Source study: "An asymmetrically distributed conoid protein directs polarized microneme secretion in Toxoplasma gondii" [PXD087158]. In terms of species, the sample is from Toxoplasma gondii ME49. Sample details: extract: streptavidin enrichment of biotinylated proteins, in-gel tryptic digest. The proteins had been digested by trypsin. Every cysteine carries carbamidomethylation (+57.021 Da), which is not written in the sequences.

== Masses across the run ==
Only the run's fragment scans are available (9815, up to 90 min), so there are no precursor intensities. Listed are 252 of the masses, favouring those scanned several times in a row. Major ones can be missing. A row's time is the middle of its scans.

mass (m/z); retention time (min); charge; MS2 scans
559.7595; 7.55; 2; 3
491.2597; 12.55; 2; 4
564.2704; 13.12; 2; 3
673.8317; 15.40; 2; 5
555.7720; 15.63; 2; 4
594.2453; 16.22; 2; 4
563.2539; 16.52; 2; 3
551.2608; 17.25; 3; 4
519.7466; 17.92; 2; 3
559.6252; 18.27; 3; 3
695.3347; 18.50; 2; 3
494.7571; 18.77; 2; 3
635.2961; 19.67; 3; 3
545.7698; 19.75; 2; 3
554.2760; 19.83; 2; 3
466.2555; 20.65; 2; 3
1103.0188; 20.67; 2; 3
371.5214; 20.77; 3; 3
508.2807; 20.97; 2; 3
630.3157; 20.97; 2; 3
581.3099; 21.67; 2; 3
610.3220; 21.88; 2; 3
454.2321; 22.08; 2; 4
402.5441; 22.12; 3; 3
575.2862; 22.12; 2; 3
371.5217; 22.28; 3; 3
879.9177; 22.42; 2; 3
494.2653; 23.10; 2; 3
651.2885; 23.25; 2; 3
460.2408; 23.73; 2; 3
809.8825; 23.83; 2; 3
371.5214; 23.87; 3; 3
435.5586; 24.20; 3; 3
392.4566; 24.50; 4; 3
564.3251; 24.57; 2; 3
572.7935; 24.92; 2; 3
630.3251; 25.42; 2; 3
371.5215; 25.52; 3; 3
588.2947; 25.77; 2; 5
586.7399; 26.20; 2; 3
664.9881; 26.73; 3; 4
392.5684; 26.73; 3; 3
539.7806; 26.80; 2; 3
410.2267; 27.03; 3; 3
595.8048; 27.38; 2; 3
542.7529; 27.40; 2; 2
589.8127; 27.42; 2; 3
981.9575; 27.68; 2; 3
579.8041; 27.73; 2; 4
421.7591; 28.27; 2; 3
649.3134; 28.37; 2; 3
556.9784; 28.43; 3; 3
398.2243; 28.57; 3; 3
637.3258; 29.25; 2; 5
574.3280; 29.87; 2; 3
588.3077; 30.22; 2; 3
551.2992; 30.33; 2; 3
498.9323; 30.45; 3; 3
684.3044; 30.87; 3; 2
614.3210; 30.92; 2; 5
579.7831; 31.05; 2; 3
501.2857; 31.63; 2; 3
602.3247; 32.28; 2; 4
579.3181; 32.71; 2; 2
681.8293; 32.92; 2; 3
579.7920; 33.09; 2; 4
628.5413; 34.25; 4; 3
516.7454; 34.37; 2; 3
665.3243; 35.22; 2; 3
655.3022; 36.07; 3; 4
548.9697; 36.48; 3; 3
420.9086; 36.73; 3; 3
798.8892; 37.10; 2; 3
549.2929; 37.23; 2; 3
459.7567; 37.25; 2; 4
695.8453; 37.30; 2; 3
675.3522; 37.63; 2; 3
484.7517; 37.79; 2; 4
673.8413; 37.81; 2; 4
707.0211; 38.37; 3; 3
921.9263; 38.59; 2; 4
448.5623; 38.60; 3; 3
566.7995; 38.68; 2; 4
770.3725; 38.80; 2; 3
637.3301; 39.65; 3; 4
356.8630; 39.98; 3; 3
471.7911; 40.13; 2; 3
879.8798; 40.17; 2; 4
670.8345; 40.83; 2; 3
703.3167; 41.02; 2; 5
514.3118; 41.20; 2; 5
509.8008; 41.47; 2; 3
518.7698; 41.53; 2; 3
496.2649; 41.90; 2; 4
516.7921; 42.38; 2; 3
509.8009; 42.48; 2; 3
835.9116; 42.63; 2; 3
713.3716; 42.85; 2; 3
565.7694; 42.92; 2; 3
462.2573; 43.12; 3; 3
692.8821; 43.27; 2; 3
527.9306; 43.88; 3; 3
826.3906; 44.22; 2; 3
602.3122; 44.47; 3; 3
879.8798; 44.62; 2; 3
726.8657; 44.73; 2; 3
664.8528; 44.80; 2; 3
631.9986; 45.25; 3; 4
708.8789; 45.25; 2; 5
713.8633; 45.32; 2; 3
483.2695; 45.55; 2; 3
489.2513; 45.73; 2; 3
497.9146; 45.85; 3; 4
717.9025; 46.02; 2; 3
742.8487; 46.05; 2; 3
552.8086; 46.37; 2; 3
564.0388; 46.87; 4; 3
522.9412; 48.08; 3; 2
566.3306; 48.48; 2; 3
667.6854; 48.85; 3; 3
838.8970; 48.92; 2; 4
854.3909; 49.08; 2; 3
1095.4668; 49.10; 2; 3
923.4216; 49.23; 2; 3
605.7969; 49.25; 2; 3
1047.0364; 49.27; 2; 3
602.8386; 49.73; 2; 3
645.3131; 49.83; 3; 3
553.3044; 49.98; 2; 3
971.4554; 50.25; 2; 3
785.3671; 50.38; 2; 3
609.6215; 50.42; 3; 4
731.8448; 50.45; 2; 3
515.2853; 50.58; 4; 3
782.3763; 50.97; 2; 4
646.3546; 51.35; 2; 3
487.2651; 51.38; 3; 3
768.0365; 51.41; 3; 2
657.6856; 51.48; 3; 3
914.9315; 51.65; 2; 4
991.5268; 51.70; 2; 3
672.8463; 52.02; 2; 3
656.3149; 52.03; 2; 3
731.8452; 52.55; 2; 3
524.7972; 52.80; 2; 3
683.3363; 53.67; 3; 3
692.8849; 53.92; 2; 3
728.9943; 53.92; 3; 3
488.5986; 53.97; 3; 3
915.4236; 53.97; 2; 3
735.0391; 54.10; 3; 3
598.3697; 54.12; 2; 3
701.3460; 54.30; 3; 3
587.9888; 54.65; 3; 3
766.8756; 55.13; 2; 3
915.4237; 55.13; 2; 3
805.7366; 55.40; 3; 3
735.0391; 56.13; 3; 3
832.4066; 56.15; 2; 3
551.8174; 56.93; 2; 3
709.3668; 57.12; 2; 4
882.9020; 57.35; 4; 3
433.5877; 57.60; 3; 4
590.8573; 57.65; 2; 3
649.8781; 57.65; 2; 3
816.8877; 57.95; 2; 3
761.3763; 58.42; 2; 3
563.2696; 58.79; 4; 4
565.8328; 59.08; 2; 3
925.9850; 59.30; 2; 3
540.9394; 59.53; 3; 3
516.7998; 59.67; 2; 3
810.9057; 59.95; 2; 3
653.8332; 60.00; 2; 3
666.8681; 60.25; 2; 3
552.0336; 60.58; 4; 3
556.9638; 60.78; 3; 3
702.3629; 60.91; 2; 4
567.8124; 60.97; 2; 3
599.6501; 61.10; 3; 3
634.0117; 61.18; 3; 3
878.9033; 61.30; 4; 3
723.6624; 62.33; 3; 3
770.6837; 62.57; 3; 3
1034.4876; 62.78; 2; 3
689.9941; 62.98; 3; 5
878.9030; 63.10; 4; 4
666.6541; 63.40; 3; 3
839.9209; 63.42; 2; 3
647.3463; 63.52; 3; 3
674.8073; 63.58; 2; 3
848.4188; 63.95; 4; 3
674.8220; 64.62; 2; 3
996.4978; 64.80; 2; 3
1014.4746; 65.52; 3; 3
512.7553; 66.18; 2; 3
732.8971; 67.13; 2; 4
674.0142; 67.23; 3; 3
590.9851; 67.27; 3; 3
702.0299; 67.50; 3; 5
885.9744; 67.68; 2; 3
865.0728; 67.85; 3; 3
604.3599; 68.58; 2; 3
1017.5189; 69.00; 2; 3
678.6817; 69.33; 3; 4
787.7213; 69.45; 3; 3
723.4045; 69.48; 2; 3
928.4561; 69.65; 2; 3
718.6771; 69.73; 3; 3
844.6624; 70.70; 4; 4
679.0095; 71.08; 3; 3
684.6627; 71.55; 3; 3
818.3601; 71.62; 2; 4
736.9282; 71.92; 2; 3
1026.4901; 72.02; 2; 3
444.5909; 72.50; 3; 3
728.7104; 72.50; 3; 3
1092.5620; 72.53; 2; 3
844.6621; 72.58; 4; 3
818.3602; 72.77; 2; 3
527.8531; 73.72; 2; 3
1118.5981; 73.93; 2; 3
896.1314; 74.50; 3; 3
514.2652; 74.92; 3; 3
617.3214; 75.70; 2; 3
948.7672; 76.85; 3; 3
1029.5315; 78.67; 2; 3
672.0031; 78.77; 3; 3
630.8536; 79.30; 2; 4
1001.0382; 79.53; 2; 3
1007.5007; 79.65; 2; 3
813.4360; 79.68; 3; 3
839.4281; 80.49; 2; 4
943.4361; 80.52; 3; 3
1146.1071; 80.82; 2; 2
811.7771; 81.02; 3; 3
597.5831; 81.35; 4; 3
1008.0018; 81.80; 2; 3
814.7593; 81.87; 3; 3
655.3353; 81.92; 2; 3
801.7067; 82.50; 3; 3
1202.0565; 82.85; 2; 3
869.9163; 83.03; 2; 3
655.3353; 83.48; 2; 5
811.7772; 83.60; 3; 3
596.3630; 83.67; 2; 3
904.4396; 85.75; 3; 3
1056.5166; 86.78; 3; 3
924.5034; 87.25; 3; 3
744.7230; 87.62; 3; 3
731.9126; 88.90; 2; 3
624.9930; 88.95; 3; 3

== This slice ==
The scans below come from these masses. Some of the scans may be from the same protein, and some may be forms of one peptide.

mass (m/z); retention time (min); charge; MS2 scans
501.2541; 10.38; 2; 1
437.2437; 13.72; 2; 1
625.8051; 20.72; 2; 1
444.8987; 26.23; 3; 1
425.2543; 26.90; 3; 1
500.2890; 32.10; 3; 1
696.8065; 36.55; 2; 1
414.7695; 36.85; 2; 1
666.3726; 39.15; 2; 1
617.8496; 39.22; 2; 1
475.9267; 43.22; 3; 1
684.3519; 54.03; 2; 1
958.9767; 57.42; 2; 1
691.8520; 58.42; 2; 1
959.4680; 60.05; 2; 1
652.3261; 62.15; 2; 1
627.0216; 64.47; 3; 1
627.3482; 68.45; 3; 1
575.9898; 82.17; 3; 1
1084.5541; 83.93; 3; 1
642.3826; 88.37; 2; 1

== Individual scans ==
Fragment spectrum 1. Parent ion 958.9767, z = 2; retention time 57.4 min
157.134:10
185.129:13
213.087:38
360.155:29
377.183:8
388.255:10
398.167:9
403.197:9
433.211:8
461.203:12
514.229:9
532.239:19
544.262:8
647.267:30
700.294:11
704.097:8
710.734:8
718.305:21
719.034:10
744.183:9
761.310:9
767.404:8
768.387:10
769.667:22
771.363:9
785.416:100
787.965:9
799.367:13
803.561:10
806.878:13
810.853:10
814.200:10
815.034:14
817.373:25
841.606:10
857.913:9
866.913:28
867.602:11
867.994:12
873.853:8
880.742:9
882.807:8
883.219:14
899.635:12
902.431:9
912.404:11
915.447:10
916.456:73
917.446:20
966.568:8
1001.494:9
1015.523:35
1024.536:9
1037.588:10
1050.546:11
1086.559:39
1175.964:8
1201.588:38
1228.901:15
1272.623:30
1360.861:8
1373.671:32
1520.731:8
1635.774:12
Peak annotations:
a2	157.13
b2	185.13
internal PD	213.09
internal PDF	360.16
y3	388.26
internal PNGE	398.17
internal PDFT	461.20
internal PDFTA	532.24
internal PDFTAD	647.27
y7-H2O	767.40
y7-NH3	768.39
y7	785.42
y16-H2O²⁺	857.91
y16²⁺	866.91
b9	902.43
y8	916.46
b10	1001.49
y9	1015.52
y10	1086.56
y11	1201.59
y12	1272.62
y13	1373.67
y14	1520.73
y15	1635.77
What it could be:
1. IAPDFTADAVMPNGEIQK | 99%

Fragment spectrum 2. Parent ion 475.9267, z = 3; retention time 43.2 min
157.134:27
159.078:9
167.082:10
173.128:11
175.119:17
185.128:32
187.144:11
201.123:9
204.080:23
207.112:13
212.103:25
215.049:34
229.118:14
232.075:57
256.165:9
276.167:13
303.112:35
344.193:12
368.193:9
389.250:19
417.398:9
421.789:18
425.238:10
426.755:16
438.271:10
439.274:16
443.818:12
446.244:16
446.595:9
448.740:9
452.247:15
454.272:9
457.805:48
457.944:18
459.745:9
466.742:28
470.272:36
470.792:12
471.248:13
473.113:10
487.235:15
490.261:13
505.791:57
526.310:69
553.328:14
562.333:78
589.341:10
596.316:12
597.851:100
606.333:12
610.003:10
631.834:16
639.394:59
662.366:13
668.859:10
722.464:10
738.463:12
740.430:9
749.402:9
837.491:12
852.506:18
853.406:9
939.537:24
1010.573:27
Peak annotations:
internal AL-CO	157.13
internal AS	159.08
y1	175.12
internal AL	185.13
a2	204.08
b2	232.08
internal ALA	256.17
y2	276.17
b3	303.11
y3	389.25
y7²⁺	426.76
y12³⁺	452.25
y8²⁺	470.27
b5	487.24
y9²⁺	505.79
y4	526.31
y10-H2O²⁺	553.33
y10²⁺	562.33
y11-NH3²⁺	589.34
y11²⁺	597.85
y5	639.39
y12-H2O²⁺	668.86
y6	738.46
y7	852.51
y8	939.54
y9	1010.57
What it could be:
1. ACALASNVLHLTR | 99%

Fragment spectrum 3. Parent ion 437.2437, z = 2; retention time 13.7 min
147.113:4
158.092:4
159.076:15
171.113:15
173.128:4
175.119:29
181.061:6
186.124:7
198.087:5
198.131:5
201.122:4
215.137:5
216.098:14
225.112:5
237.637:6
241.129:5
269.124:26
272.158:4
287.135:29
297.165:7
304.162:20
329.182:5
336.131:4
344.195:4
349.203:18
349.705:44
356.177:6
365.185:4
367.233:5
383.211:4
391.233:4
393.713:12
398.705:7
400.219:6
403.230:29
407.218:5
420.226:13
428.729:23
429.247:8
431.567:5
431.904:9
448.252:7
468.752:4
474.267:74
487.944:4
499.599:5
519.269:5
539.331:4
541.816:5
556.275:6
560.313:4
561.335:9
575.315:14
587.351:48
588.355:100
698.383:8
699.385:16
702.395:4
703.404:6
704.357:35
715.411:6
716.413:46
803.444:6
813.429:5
Peak annotations:
y1-NH3	158.09
b2	159.08
y1	175.12
y4²⁺	237.64
b3-H2O	269.12
b3	287.14
y2	304.16
internal SQL	329.18
y6-H2O²⁺	349.20
b4	400.22
y3	403.23
precursor-NH3²⁺	428.73
y4	474.27
y5	587.35
y6-NH3	698.38
y6	715.41
What it could be:
1. ASQLAVER | 99%

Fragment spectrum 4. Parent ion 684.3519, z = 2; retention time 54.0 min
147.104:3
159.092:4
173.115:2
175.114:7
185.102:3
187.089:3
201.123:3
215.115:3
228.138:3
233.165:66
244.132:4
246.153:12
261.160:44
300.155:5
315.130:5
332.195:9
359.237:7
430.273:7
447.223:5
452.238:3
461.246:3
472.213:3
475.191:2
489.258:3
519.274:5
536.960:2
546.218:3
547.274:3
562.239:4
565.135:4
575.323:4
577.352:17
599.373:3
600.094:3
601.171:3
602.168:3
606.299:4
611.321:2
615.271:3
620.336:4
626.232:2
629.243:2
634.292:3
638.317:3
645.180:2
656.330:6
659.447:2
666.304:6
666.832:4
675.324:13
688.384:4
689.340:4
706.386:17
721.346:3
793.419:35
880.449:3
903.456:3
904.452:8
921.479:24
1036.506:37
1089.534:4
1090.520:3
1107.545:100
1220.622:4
Peak annotations:
a2	233.17
y2	246.15
b2	261.16
internal LAD	300.16
internal ADQ	315.13
b3	332.20
y3	359.24
y4	430.27
b4	447.22
y8-H2O²⁺	452.24
y8²⁺	461.25
y5	577.35
y6-H2O	688.38
y6	706.39
y7	793.42
y8-H2O	903.46
y8-NH3	904.45
y8	921.48
y9	1036.51
y10-H2O	1089.53
y10-NH3	1090.52
y10	1107.55
y11	1220.62
What it could be:
1. FLADQSEFALAR | 99%

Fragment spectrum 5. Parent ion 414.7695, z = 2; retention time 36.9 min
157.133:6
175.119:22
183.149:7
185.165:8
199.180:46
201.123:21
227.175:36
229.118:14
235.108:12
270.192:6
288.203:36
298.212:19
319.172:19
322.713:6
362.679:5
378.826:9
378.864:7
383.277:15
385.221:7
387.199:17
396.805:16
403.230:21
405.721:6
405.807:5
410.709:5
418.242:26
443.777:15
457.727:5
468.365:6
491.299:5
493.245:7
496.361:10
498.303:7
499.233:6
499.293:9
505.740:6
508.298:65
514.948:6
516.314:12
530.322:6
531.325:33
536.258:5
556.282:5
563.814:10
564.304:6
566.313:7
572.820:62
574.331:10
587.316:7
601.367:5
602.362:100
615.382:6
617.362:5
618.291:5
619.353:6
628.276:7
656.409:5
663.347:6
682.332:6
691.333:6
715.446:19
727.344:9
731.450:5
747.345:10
Peak annotations:
y1	175.12
a2	199.18
b2	227.18
b3	298.21
y3	319.17
y4	418.24
y5	531.33
y6	602.36
y7	715.45
What it could be:
1. LLALVGSR | 99%

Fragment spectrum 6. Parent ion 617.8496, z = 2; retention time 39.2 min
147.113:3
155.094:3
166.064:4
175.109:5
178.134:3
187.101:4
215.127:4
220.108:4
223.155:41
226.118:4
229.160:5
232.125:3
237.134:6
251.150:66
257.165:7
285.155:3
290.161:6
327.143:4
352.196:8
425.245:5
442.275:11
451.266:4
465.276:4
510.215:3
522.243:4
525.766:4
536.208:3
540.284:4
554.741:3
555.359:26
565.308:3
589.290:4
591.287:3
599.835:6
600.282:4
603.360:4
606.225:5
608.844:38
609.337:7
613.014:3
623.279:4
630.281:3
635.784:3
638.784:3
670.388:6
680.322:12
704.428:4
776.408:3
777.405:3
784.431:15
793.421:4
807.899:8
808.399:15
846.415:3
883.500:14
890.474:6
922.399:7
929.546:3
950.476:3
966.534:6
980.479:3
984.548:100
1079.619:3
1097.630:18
Peak annotations:
a2	223.16
b2	251.15
b3	352.20
y4-NH3	425.25
y4	442.28
b4	451.27
y5	555.36
b5	565.31
precursor-H2O²⁺	608.84
precursor-NH3²⁺	609.34
y6	670.39
y7	784.43
b7	793.42
y8	883.50
b8	890.47
y9-H2O	966.53
y9	984.55
y10-H2O	1079.62
y10	1097.63
What it could be:
1. HLTVNDLPLGR | 99%

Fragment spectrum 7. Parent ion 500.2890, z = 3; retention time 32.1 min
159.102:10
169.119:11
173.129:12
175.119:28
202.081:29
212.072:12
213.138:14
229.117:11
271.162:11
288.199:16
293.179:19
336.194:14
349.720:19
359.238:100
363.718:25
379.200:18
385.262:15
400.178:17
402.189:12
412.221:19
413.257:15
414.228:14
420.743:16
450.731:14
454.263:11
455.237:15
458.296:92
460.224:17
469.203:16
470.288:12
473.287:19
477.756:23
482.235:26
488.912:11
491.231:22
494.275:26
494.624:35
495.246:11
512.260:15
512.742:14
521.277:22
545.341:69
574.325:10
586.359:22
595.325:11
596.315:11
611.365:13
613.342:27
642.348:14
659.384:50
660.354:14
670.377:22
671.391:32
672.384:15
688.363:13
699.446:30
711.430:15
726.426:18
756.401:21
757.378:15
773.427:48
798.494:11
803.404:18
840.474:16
Peak annotations:
y1	175.12
internal NS	202.08
y2	288.20
y3	359.24
b6²⁺	363.72
b7-NH3²⁺	412.22
b7²⁺	420.74
b8²⁺	477.76
b9²⁺	521.28
y5	545.34
b5-H2O	595.33
b5-NH3	596.32
b5	613.34
y6-NH3	642.35
y6	659.38
b6	726.43
y7-NH3	756.40
y7	773.43
b7	840.47
What it could be:
1. KFHSLLNNSVALR | 99%

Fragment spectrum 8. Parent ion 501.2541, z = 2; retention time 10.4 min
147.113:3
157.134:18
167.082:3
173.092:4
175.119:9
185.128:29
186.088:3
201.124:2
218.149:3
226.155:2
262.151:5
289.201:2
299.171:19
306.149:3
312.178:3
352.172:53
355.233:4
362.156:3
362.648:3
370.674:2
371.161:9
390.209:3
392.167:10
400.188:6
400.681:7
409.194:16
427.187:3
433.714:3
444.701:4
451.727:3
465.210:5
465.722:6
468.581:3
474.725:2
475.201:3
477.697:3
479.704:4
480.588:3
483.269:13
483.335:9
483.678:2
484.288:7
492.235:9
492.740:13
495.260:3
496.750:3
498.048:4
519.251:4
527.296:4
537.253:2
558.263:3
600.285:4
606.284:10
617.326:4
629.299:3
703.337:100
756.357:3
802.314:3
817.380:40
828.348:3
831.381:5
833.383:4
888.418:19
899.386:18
Peak annotations:
a2	157.13
y1	175.12
b2	185.13
internal AN	186.09
y2	262.15
b3	299.17
y6²⁺	352.17
y3	390.21
y7-H2O²⁺	400.19
y7-NH3²⁺	400.68
y7²⁺	409.19
precursor-NH3²⁺	492.74
y4	519.25
y5	606.28
y6	703.34
y7	817.38
y8	888.42
What it could be:
1. LANPSEQSR | 99%

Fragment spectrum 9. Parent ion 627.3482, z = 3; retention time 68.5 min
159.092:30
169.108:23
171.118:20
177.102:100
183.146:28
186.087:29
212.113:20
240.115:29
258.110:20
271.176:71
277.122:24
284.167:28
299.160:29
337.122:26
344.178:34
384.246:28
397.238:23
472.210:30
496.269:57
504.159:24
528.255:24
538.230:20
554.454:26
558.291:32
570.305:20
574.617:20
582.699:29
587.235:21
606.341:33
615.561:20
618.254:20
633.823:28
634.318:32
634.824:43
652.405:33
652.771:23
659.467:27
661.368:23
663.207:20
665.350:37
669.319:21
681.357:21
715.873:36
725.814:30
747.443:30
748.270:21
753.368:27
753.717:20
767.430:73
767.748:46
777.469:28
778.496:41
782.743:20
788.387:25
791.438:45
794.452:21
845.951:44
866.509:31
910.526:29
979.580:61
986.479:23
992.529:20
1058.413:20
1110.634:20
Peak annotations:
b3	186.09
y2	284.17
y11²⁺	606.34
y6	652.41
y12-H2O²⁺	661.37
b8-NH3	753.37
y7	767.43
y14²⁺	791.44
y8	866.51
y9	979.58
y10	1110.63
What it could be:
1. AGGLLEQTMLVN[Deamidated]GVVLHK | 98%

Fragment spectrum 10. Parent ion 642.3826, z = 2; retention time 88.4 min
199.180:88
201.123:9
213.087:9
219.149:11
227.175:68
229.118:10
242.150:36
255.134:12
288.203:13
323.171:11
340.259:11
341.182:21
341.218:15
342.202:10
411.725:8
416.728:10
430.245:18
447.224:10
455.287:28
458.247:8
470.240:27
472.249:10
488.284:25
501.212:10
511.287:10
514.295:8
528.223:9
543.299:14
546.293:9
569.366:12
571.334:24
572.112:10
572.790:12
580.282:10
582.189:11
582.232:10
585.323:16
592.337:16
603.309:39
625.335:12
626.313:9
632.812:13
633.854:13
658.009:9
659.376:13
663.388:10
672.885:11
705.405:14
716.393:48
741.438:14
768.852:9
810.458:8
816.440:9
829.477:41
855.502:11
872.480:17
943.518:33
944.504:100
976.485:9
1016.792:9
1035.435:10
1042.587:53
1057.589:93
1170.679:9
Peak annotations:
a2	199.18
internal LD-CO	201.12
b2	227.18
internal LD	229.12
y2	288.20
b3	340.26
internal LLD	342.20
b4	455.29
y4	488.28
y5	603.31
y6	716.39
y7	829.48
y8	944.50
y9	1057.59
y10	1170.68
What it could be:
1. LLLDILDAELR | 99%

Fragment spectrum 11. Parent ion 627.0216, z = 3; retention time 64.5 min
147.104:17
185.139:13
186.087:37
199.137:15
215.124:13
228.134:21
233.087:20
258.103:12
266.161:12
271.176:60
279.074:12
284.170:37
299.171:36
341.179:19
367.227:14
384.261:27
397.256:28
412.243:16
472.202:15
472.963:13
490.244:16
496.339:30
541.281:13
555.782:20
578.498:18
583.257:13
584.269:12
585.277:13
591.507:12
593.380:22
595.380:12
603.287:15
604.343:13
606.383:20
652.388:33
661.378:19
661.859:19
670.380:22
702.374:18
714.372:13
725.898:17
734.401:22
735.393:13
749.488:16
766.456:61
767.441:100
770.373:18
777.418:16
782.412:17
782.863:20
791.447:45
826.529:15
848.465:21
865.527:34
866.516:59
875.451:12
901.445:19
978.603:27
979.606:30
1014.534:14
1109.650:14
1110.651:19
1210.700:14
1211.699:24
Against scan 9, the neutral mass is about 0.98 Da lighter. The peaks in common include scan 9's b3 and y2. Shifted by that mass: that scan's y7 to 766.46, y8 to 865.53, y9 to 978.60, y10 to 1109.65.
Peak annotations:
b3	186.09
internal GGL	228.13
y2-H2O	266.16
a4	271.18
y2	284.17
b4	299.17
y3	397.26
y13²⁺	734.40
y7	766.46
y8	865.53
b9	901.45
y9	978.60
y9 M+1	979.61
b10	1014.53
y10	1109.65
y10 M+1	1110.65
y11	1210.70
What it could be:
1. AGGLLEQTMLVNGVVLHK | 99%

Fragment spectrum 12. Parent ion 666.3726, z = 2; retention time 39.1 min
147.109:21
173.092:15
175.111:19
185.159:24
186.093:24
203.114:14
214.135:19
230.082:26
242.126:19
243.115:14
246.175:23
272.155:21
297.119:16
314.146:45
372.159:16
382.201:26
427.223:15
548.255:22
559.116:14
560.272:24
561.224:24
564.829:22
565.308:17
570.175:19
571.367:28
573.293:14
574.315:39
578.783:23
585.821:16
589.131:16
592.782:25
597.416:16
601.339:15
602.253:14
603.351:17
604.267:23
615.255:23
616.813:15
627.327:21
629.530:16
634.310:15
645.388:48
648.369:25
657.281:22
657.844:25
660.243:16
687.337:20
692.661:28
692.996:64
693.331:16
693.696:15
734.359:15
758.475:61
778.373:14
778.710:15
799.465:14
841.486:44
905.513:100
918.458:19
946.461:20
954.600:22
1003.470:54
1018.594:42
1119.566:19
Peak annotations:
b3-NH3	297.12
b3	314.15
b4	427.22
y10-H2O²⁺	564.83
y10-NH3²⁺	565.31
y6	645.39
b6	687.34
y7	758.48
y8	905.51
y9-CH4SO	954.60
y9	1018.59
What it could be:
1. ANQIM[Oxidation]LATQVVK | 90%

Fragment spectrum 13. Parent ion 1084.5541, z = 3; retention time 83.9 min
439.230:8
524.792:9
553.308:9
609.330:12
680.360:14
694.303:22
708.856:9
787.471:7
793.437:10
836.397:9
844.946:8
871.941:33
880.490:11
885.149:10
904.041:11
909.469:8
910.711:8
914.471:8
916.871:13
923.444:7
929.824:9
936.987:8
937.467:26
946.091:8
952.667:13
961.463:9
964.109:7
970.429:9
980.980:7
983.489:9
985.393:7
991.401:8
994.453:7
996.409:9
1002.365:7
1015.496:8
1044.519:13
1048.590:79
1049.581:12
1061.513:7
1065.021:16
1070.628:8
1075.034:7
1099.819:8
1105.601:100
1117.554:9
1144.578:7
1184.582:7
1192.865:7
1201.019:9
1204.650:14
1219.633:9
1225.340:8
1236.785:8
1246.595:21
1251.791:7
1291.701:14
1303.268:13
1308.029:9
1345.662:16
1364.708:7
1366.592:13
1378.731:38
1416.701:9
Peak annotations:
y3	439.23
y10²⁺	524.79
y11²⁺	553.31
y5	609.33
b6	694.30
b14²⁺	708.86
b17-H2O²⁺	836.40
y8	880.49
y19-H2O²⁺	909.47
b19²⁺	937.47
b9	961.46
b20²⁺	980.98
b21-H2O²⁺	1015.50
b22-H2O²⁺	1065.02
y11	1105.60
b12	1246.60
y13	1291.70
b13	1345.66
y14	1378.73
b14	1416.70
What it could be:
1. KDSEFSPGLEGVVAGESAISSVGPASLAGLTYR | 90%

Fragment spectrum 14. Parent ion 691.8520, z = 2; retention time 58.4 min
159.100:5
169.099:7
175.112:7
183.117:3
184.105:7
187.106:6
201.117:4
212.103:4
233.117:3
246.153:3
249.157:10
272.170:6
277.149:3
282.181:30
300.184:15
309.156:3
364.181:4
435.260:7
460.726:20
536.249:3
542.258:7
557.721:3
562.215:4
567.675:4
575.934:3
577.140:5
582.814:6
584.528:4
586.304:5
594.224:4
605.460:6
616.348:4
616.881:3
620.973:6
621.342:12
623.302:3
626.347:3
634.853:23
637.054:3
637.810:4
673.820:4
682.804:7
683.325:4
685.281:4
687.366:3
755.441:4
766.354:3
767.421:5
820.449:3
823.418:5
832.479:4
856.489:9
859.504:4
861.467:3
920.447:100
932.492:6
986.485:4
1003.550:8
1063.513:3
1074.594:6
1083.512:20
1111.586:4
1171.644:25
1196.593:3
Peak annotations:
b2-H2O	169.10
b2	187.11
b3-H2O	282.18
y8²⁺	460.73
y9²⁺	542.26
y8	920.45
y9	1083.51
y10	1196.59
What it could be:
1. VSIYPSDFGLER | 90%

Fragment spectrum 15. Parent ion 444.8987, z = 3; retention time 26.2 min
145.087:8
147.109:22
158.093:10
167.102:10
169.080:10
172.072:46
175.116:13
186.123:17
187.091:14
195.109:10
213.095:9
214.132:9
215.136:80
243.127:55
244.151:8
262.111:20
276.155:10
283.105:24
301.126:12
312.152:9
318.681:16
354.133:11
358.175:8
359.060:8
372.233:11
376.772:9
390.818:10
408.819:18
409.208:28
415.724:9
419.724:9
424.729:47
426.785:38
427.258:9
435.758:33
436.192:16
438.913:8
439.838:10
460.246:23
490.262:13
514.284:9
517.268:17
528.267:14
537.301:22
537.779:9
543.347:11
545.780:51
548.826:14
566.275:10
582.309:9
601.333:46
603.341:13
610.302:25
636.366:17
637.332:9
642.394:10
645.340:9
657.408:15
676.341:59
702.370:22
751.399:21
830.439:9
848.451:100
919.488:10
Peak annotations:
a2	215.14
y3	409.21
y7-H2O²⁺	415.72
y7²⁺	424.73
y8²⁺	460.25
internal DVKF	490.26
y9²⁺	517.27
y4	537.30
y10²⁺	545.78
y11²⁺	610.30
y5	636.37
y6	751.40
y7-H2O	830.44
y7	848.45
y8	919.49
What it could be:
1. LEGNAPDVKFDK | 99%

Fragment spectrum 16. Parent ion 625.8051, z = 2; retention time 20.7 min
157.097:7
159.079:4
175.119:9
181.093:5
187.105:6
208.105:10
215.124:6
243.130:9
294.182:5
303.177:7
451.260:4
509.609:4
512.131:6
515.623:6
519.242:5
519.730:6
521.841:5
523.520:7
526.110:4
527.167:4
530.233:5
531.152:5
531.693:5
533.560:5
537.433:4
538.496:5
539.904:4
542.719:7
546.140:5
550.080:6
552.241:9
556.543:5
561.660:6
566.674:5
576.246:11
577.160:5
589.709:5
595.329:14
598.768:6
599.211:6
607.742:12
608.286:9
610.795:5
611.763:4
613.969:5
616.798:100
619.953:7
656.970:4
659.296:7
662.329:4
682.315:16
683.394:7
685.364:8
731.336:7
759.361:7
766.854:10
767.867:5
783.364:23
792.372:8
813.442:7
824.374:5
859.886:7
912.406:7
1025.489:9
Peak annotations:
y1	175.12
b2-H2O	208.11
y2	303.18
precursor-H2O²⁺	616.80
y5	682.32
y6	783.36
y7	912.41
y8	1025.49
What it could be:
1. QPLETSYEQR | 99%

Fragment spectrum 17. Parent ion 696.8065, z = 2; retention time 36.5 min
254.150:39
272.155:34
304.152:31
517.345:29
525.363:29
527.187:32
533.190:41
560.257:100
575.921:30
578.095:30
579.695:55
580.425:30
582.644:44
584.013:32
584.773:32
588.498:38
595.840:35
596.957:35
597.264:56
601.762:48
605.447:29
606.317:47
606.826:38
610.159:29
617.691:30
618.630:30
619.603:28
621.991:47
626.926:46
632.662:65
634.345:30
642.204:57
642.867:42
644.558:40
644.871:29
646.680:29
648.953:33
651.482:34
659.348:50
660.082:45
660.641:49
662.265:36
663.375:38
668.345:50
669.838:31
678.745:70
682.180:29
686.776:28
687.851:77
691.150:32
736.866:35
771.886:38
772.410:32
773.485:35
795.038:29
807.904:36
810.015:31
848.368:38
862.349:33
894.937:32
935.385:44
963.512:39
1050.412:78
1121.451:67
Peak annotations:
b3-H2O	254.15
b3	272.16
y5	662.27
y6	848.37
y7	935.39
y8	1050.41
y9	1121.45
What it could be:
1. ASLADSWENDER | 90%

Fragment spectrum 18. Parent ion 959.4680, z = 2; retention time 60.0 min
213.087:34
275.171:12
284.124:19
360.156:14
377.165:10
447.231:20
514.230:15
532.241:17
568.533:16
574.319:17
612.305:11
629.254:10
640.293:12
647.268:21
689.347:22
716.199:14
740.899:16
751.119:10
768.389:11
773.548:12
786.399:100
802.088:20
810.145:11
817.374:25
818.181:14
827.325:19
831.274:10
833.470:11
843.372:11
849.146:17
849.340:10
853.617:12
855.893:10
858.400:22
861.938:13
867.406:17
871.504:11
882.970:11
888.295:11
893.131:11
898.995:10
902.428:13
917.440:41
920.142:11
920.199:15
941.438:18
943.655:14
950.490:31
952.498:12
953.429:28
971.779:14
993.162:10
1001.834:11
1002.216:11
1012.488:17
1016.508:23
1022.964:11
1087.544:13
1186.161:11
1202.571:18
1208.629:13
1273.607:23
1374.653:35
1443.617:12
Compared with scan 1, the neutral mass is about 0.98 Da heavier. Shared peaks include that scan's b9. Shifted by that mass: that scan's y7 to 786.40, y8 to 917.44, y9 to 1016.51, y10 to 1087.54, y11 to 1202.57.
Peak annotations:
y2	275.17
internal APD	284.12
internal PDF	360.16
internal PDFTA	532.24
y5	574.32
internal PN[Deamidated]GEIQ	640.29
internal PDFTAD	647.27
y6	689.35
y7-H2O	768.39
y7	786.40
y16-H2O²⁺	858.40
y16²⁺	867.41
b9	902.43
y8	917.44
y9	1016.51
y10	1087.54
y11	1202.57
y12	1273.61
y13	1374.65
What it could be:
1. IAPDFTADAVMPN[Deamidated]GEIQK | 99%

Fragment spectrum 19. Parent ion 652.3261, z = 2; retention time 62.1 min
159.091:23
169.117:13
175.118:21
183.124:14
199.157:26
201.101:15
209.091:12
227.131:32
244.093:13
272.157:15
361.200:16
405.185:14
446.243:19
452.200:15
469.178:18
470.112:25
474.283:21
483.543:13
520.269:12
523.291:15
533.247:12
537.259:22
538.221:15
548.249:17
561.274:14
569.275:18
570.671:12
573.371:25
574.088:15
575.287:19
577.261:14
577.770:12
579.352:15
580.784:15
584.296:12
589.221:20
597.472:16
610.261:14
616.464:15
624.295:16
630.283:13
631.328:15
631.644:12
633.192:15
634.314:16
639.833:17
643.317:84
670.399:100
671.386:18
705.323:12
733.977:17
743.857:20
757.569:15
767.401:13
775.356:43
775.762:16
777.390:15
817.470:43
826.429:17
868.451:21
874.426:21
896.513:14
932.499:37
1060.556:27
Peak annotations:
W immonium	159.09
y1	175.12
b2	244.09
y2	361.20
y3	474.28
precursor-H2O²⁺	643.32
y5	670.40
y6	817.47
y7	932.50
y8	1060.56
What it could be:
1. QDQDFPVLWR | 99%

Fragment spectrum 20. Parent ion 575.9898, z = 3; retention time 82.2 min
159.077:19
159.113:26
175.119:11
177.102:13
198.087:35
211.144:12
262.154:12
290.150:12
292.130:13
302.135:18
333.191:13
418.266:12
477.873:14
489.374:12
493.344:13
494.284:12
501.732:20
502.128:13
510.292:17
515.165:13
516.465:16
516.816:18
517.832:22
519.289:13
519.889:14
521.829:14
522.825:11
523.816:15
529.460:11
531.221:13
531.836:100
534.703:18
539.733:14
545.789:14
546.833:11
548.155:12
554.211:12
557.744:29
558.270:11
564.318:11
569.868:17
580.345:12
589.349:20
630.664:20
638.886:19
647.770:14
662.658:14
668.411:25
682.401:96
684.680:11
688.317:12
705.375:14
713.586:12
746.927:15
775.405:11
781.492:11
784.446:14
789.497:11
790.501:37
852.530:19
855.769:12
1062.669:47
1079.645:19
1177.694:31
Peak annotations:
b2	159.08
b3-H2O	198.09
internal PL	211.14
internal SGF	292.13
internal SVD	302.14
y4	418.27
y10²⁺	531.84
y11-H2O²⁺	580.35
y11²⁺	589.35
y12²⁺	638.89
y6	668.41
y13²⁺	682.40
y14-H2O²⁺	746.93
y7	781.49
y15²⁺	784.45
y8	852.53
y10	1062.67
y11	1177.69
What it could be:
1. ASGFSVDPLALLHASLK | 99%

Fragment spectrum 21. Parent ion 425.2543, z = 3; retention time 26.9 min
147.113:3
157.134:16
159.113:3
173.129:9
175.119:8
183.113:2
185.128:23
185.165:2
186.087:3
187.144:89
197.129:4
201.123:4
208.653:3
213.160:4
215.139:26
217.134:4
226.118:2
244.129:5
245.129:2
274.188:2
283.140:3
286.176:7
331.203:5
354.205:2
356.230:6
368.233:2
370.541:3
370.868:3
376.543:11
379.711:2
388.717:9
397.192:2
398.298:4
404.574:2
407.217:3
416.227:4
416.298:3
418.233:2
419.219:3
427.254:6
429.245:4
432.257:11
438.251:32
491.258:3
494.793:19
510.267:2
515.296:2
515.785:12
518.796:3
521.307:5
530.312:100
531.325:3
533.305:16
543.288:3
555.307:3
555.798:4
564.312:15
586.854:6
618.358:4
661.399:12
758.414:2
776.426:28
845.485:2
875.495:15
Peak annotations:
internal LA-CO	157.13
internal TV-CO	173.13
y1	175.12
internal TV-H2O	183.11
internal LA	185.13
internal IV-CO	185.17
a2	187.14
b2-H2O	197.13
internal TV	201.12
internal IV	213.16
b2	215.14
internal DK	244.13
y2	274.19
b3	286.18
y6²⁺	331.20
y7-H2O²⁺	379.71
y7²⁺	388.72
y8-H2O²⁺	429.25
y4	432.26
y8²⁺	438.25
y9²⁺	494.79
y5-H2O	515.30
y10-H2O²⁺	521.31
y10²⁺	530.31
y5	533.31
y11²⁺	586.85
y6	661.40
y7-H2O	758.41
y7	776.43
y8	875.50
What it could be:
1. TLAIVDKTGTVR | 99%
Further peaks fit a co-eluting peptide: FPGQLNSDLRK (3+, m/z 425.57): y1 147.11, b2 245.13, y3 416.30, y4 531.33, y5 618.36, y7 845.49

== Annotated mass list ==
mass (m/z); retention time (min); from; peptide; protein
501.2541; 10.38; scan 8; LANPSEQSR; Citrate synthase (A0A125YJE0)
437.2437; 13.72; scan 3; ASQLAVER; T-complex protein 1 subunit epsilon (S8F368)
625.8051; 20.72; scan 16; QPLETSYEQR; Citrate synthase (A0A125YJE0)
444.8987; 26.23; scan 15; LEGNAPDVKFDK; Pyridine nucleotide-disulfide oxidoreductase domain-containing protein (A0A125YZL8)
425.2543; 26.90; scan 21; TLAIVDKTGTVR; PRX3
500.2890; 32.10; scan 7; KFHSLLNNSVALR; PRX3
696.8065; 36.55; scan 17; ASLADSWENDER; NUC153 domain-containing protein (S8F4R1)
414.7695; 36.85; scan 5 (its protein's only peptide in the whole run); LLALVGSR; 18S rRNA biogenesis protein RCL1 protein (A0A125YMK5) (rests on one peptide)
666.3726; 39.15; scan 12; ANQIM[Oxidation]LATQVVK; T-complex protein 1 subunit epsilon (S8F368)
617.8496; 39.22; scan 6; HLTVNDLPLGR; PRX3
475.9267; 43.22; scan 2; ACALASNVLHLTR; SIN3
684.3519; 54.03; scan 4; FLADQSEFALAR; Pyridine nucleotide-disulfide oxidoreductase domain-containing protein (A0A125YZL8)
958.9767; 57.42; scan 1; IAPDFTADAVMPNGEIQK; PRX3
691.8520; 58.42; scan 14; VSIYPSDFGLER; NUC153 domain-containing protein (S8F4R1)
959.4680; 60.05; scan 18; IAPDFTADAVMPN[Deamidated]GEIQK; PRX3
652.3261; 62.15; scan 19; QDQDFPVLWR; SIN3
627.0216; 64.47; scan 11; AGGLLEQTMLVNGVVLHK; T-complex protein 1 subunit epsilon (S8F368)
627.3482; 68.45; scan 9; AGGLLEQTMLVN[Deamidated]GVVLHK; T-complex protein 1 subunit epsilon (S8F368)
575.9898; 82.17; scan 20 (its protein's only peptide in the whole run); ASGFSVDPLALLHASLK; CDC73 (rests on one peptide)
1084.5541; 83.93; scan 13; KDSEFSPGLEGVVAGESAISSVGPASLAGLTYR; Citrate synthase (A0A125YJE0)
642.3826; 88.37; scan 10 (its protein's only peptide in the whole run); LLLDILDAELR; Ubiquitin carboxyl-terminal hydrolase (S8GHL5) (rests on one peptide)

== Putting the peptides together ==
- Scans 1, 6, 7, 18 and 21: 4 peptides of Peroxiredoxin PRX3 (PRX3, A0A125YZK4). These scans cover residues 91-108 and 197-232 of its 283 residues.
- Scans 2 and 19: 2 peptides of Histone deacetylase complex subunit Sin3 (SIN3, S8F5H9). These scans cover residues 39-48 and 231-243 of its 769 residues.
- Scans 3, 9, 11 and 12: 3 peptides of T-complex protein 1 subunit epsilon (TGME49_202370, S8F368). These scans cover residues 136-143, 211-228 and 510-521 of its 536 residues.
- Scans 4 and 15: 2 peptides of Pyridine nucleotide-disulfide oxidoreductase domain-containing protein (TGME49_207620, A0A125YZL8). These scans cover residues 322-333 and 485-496 of its 664 residues.
- Scans 8, 13 and 16: 3 peptides of Citrate synthase (TGME49_263130, A0A125YJE0). These scans cover residues 218-260 and 609-617 of its 620 residues.
- Scans 14 and 17: 2 peptides of NUC153 domain-containing protein (TGME49_271100, S8F4R1). These scans cover residues 130-141 and 363-374 of its 995 residues.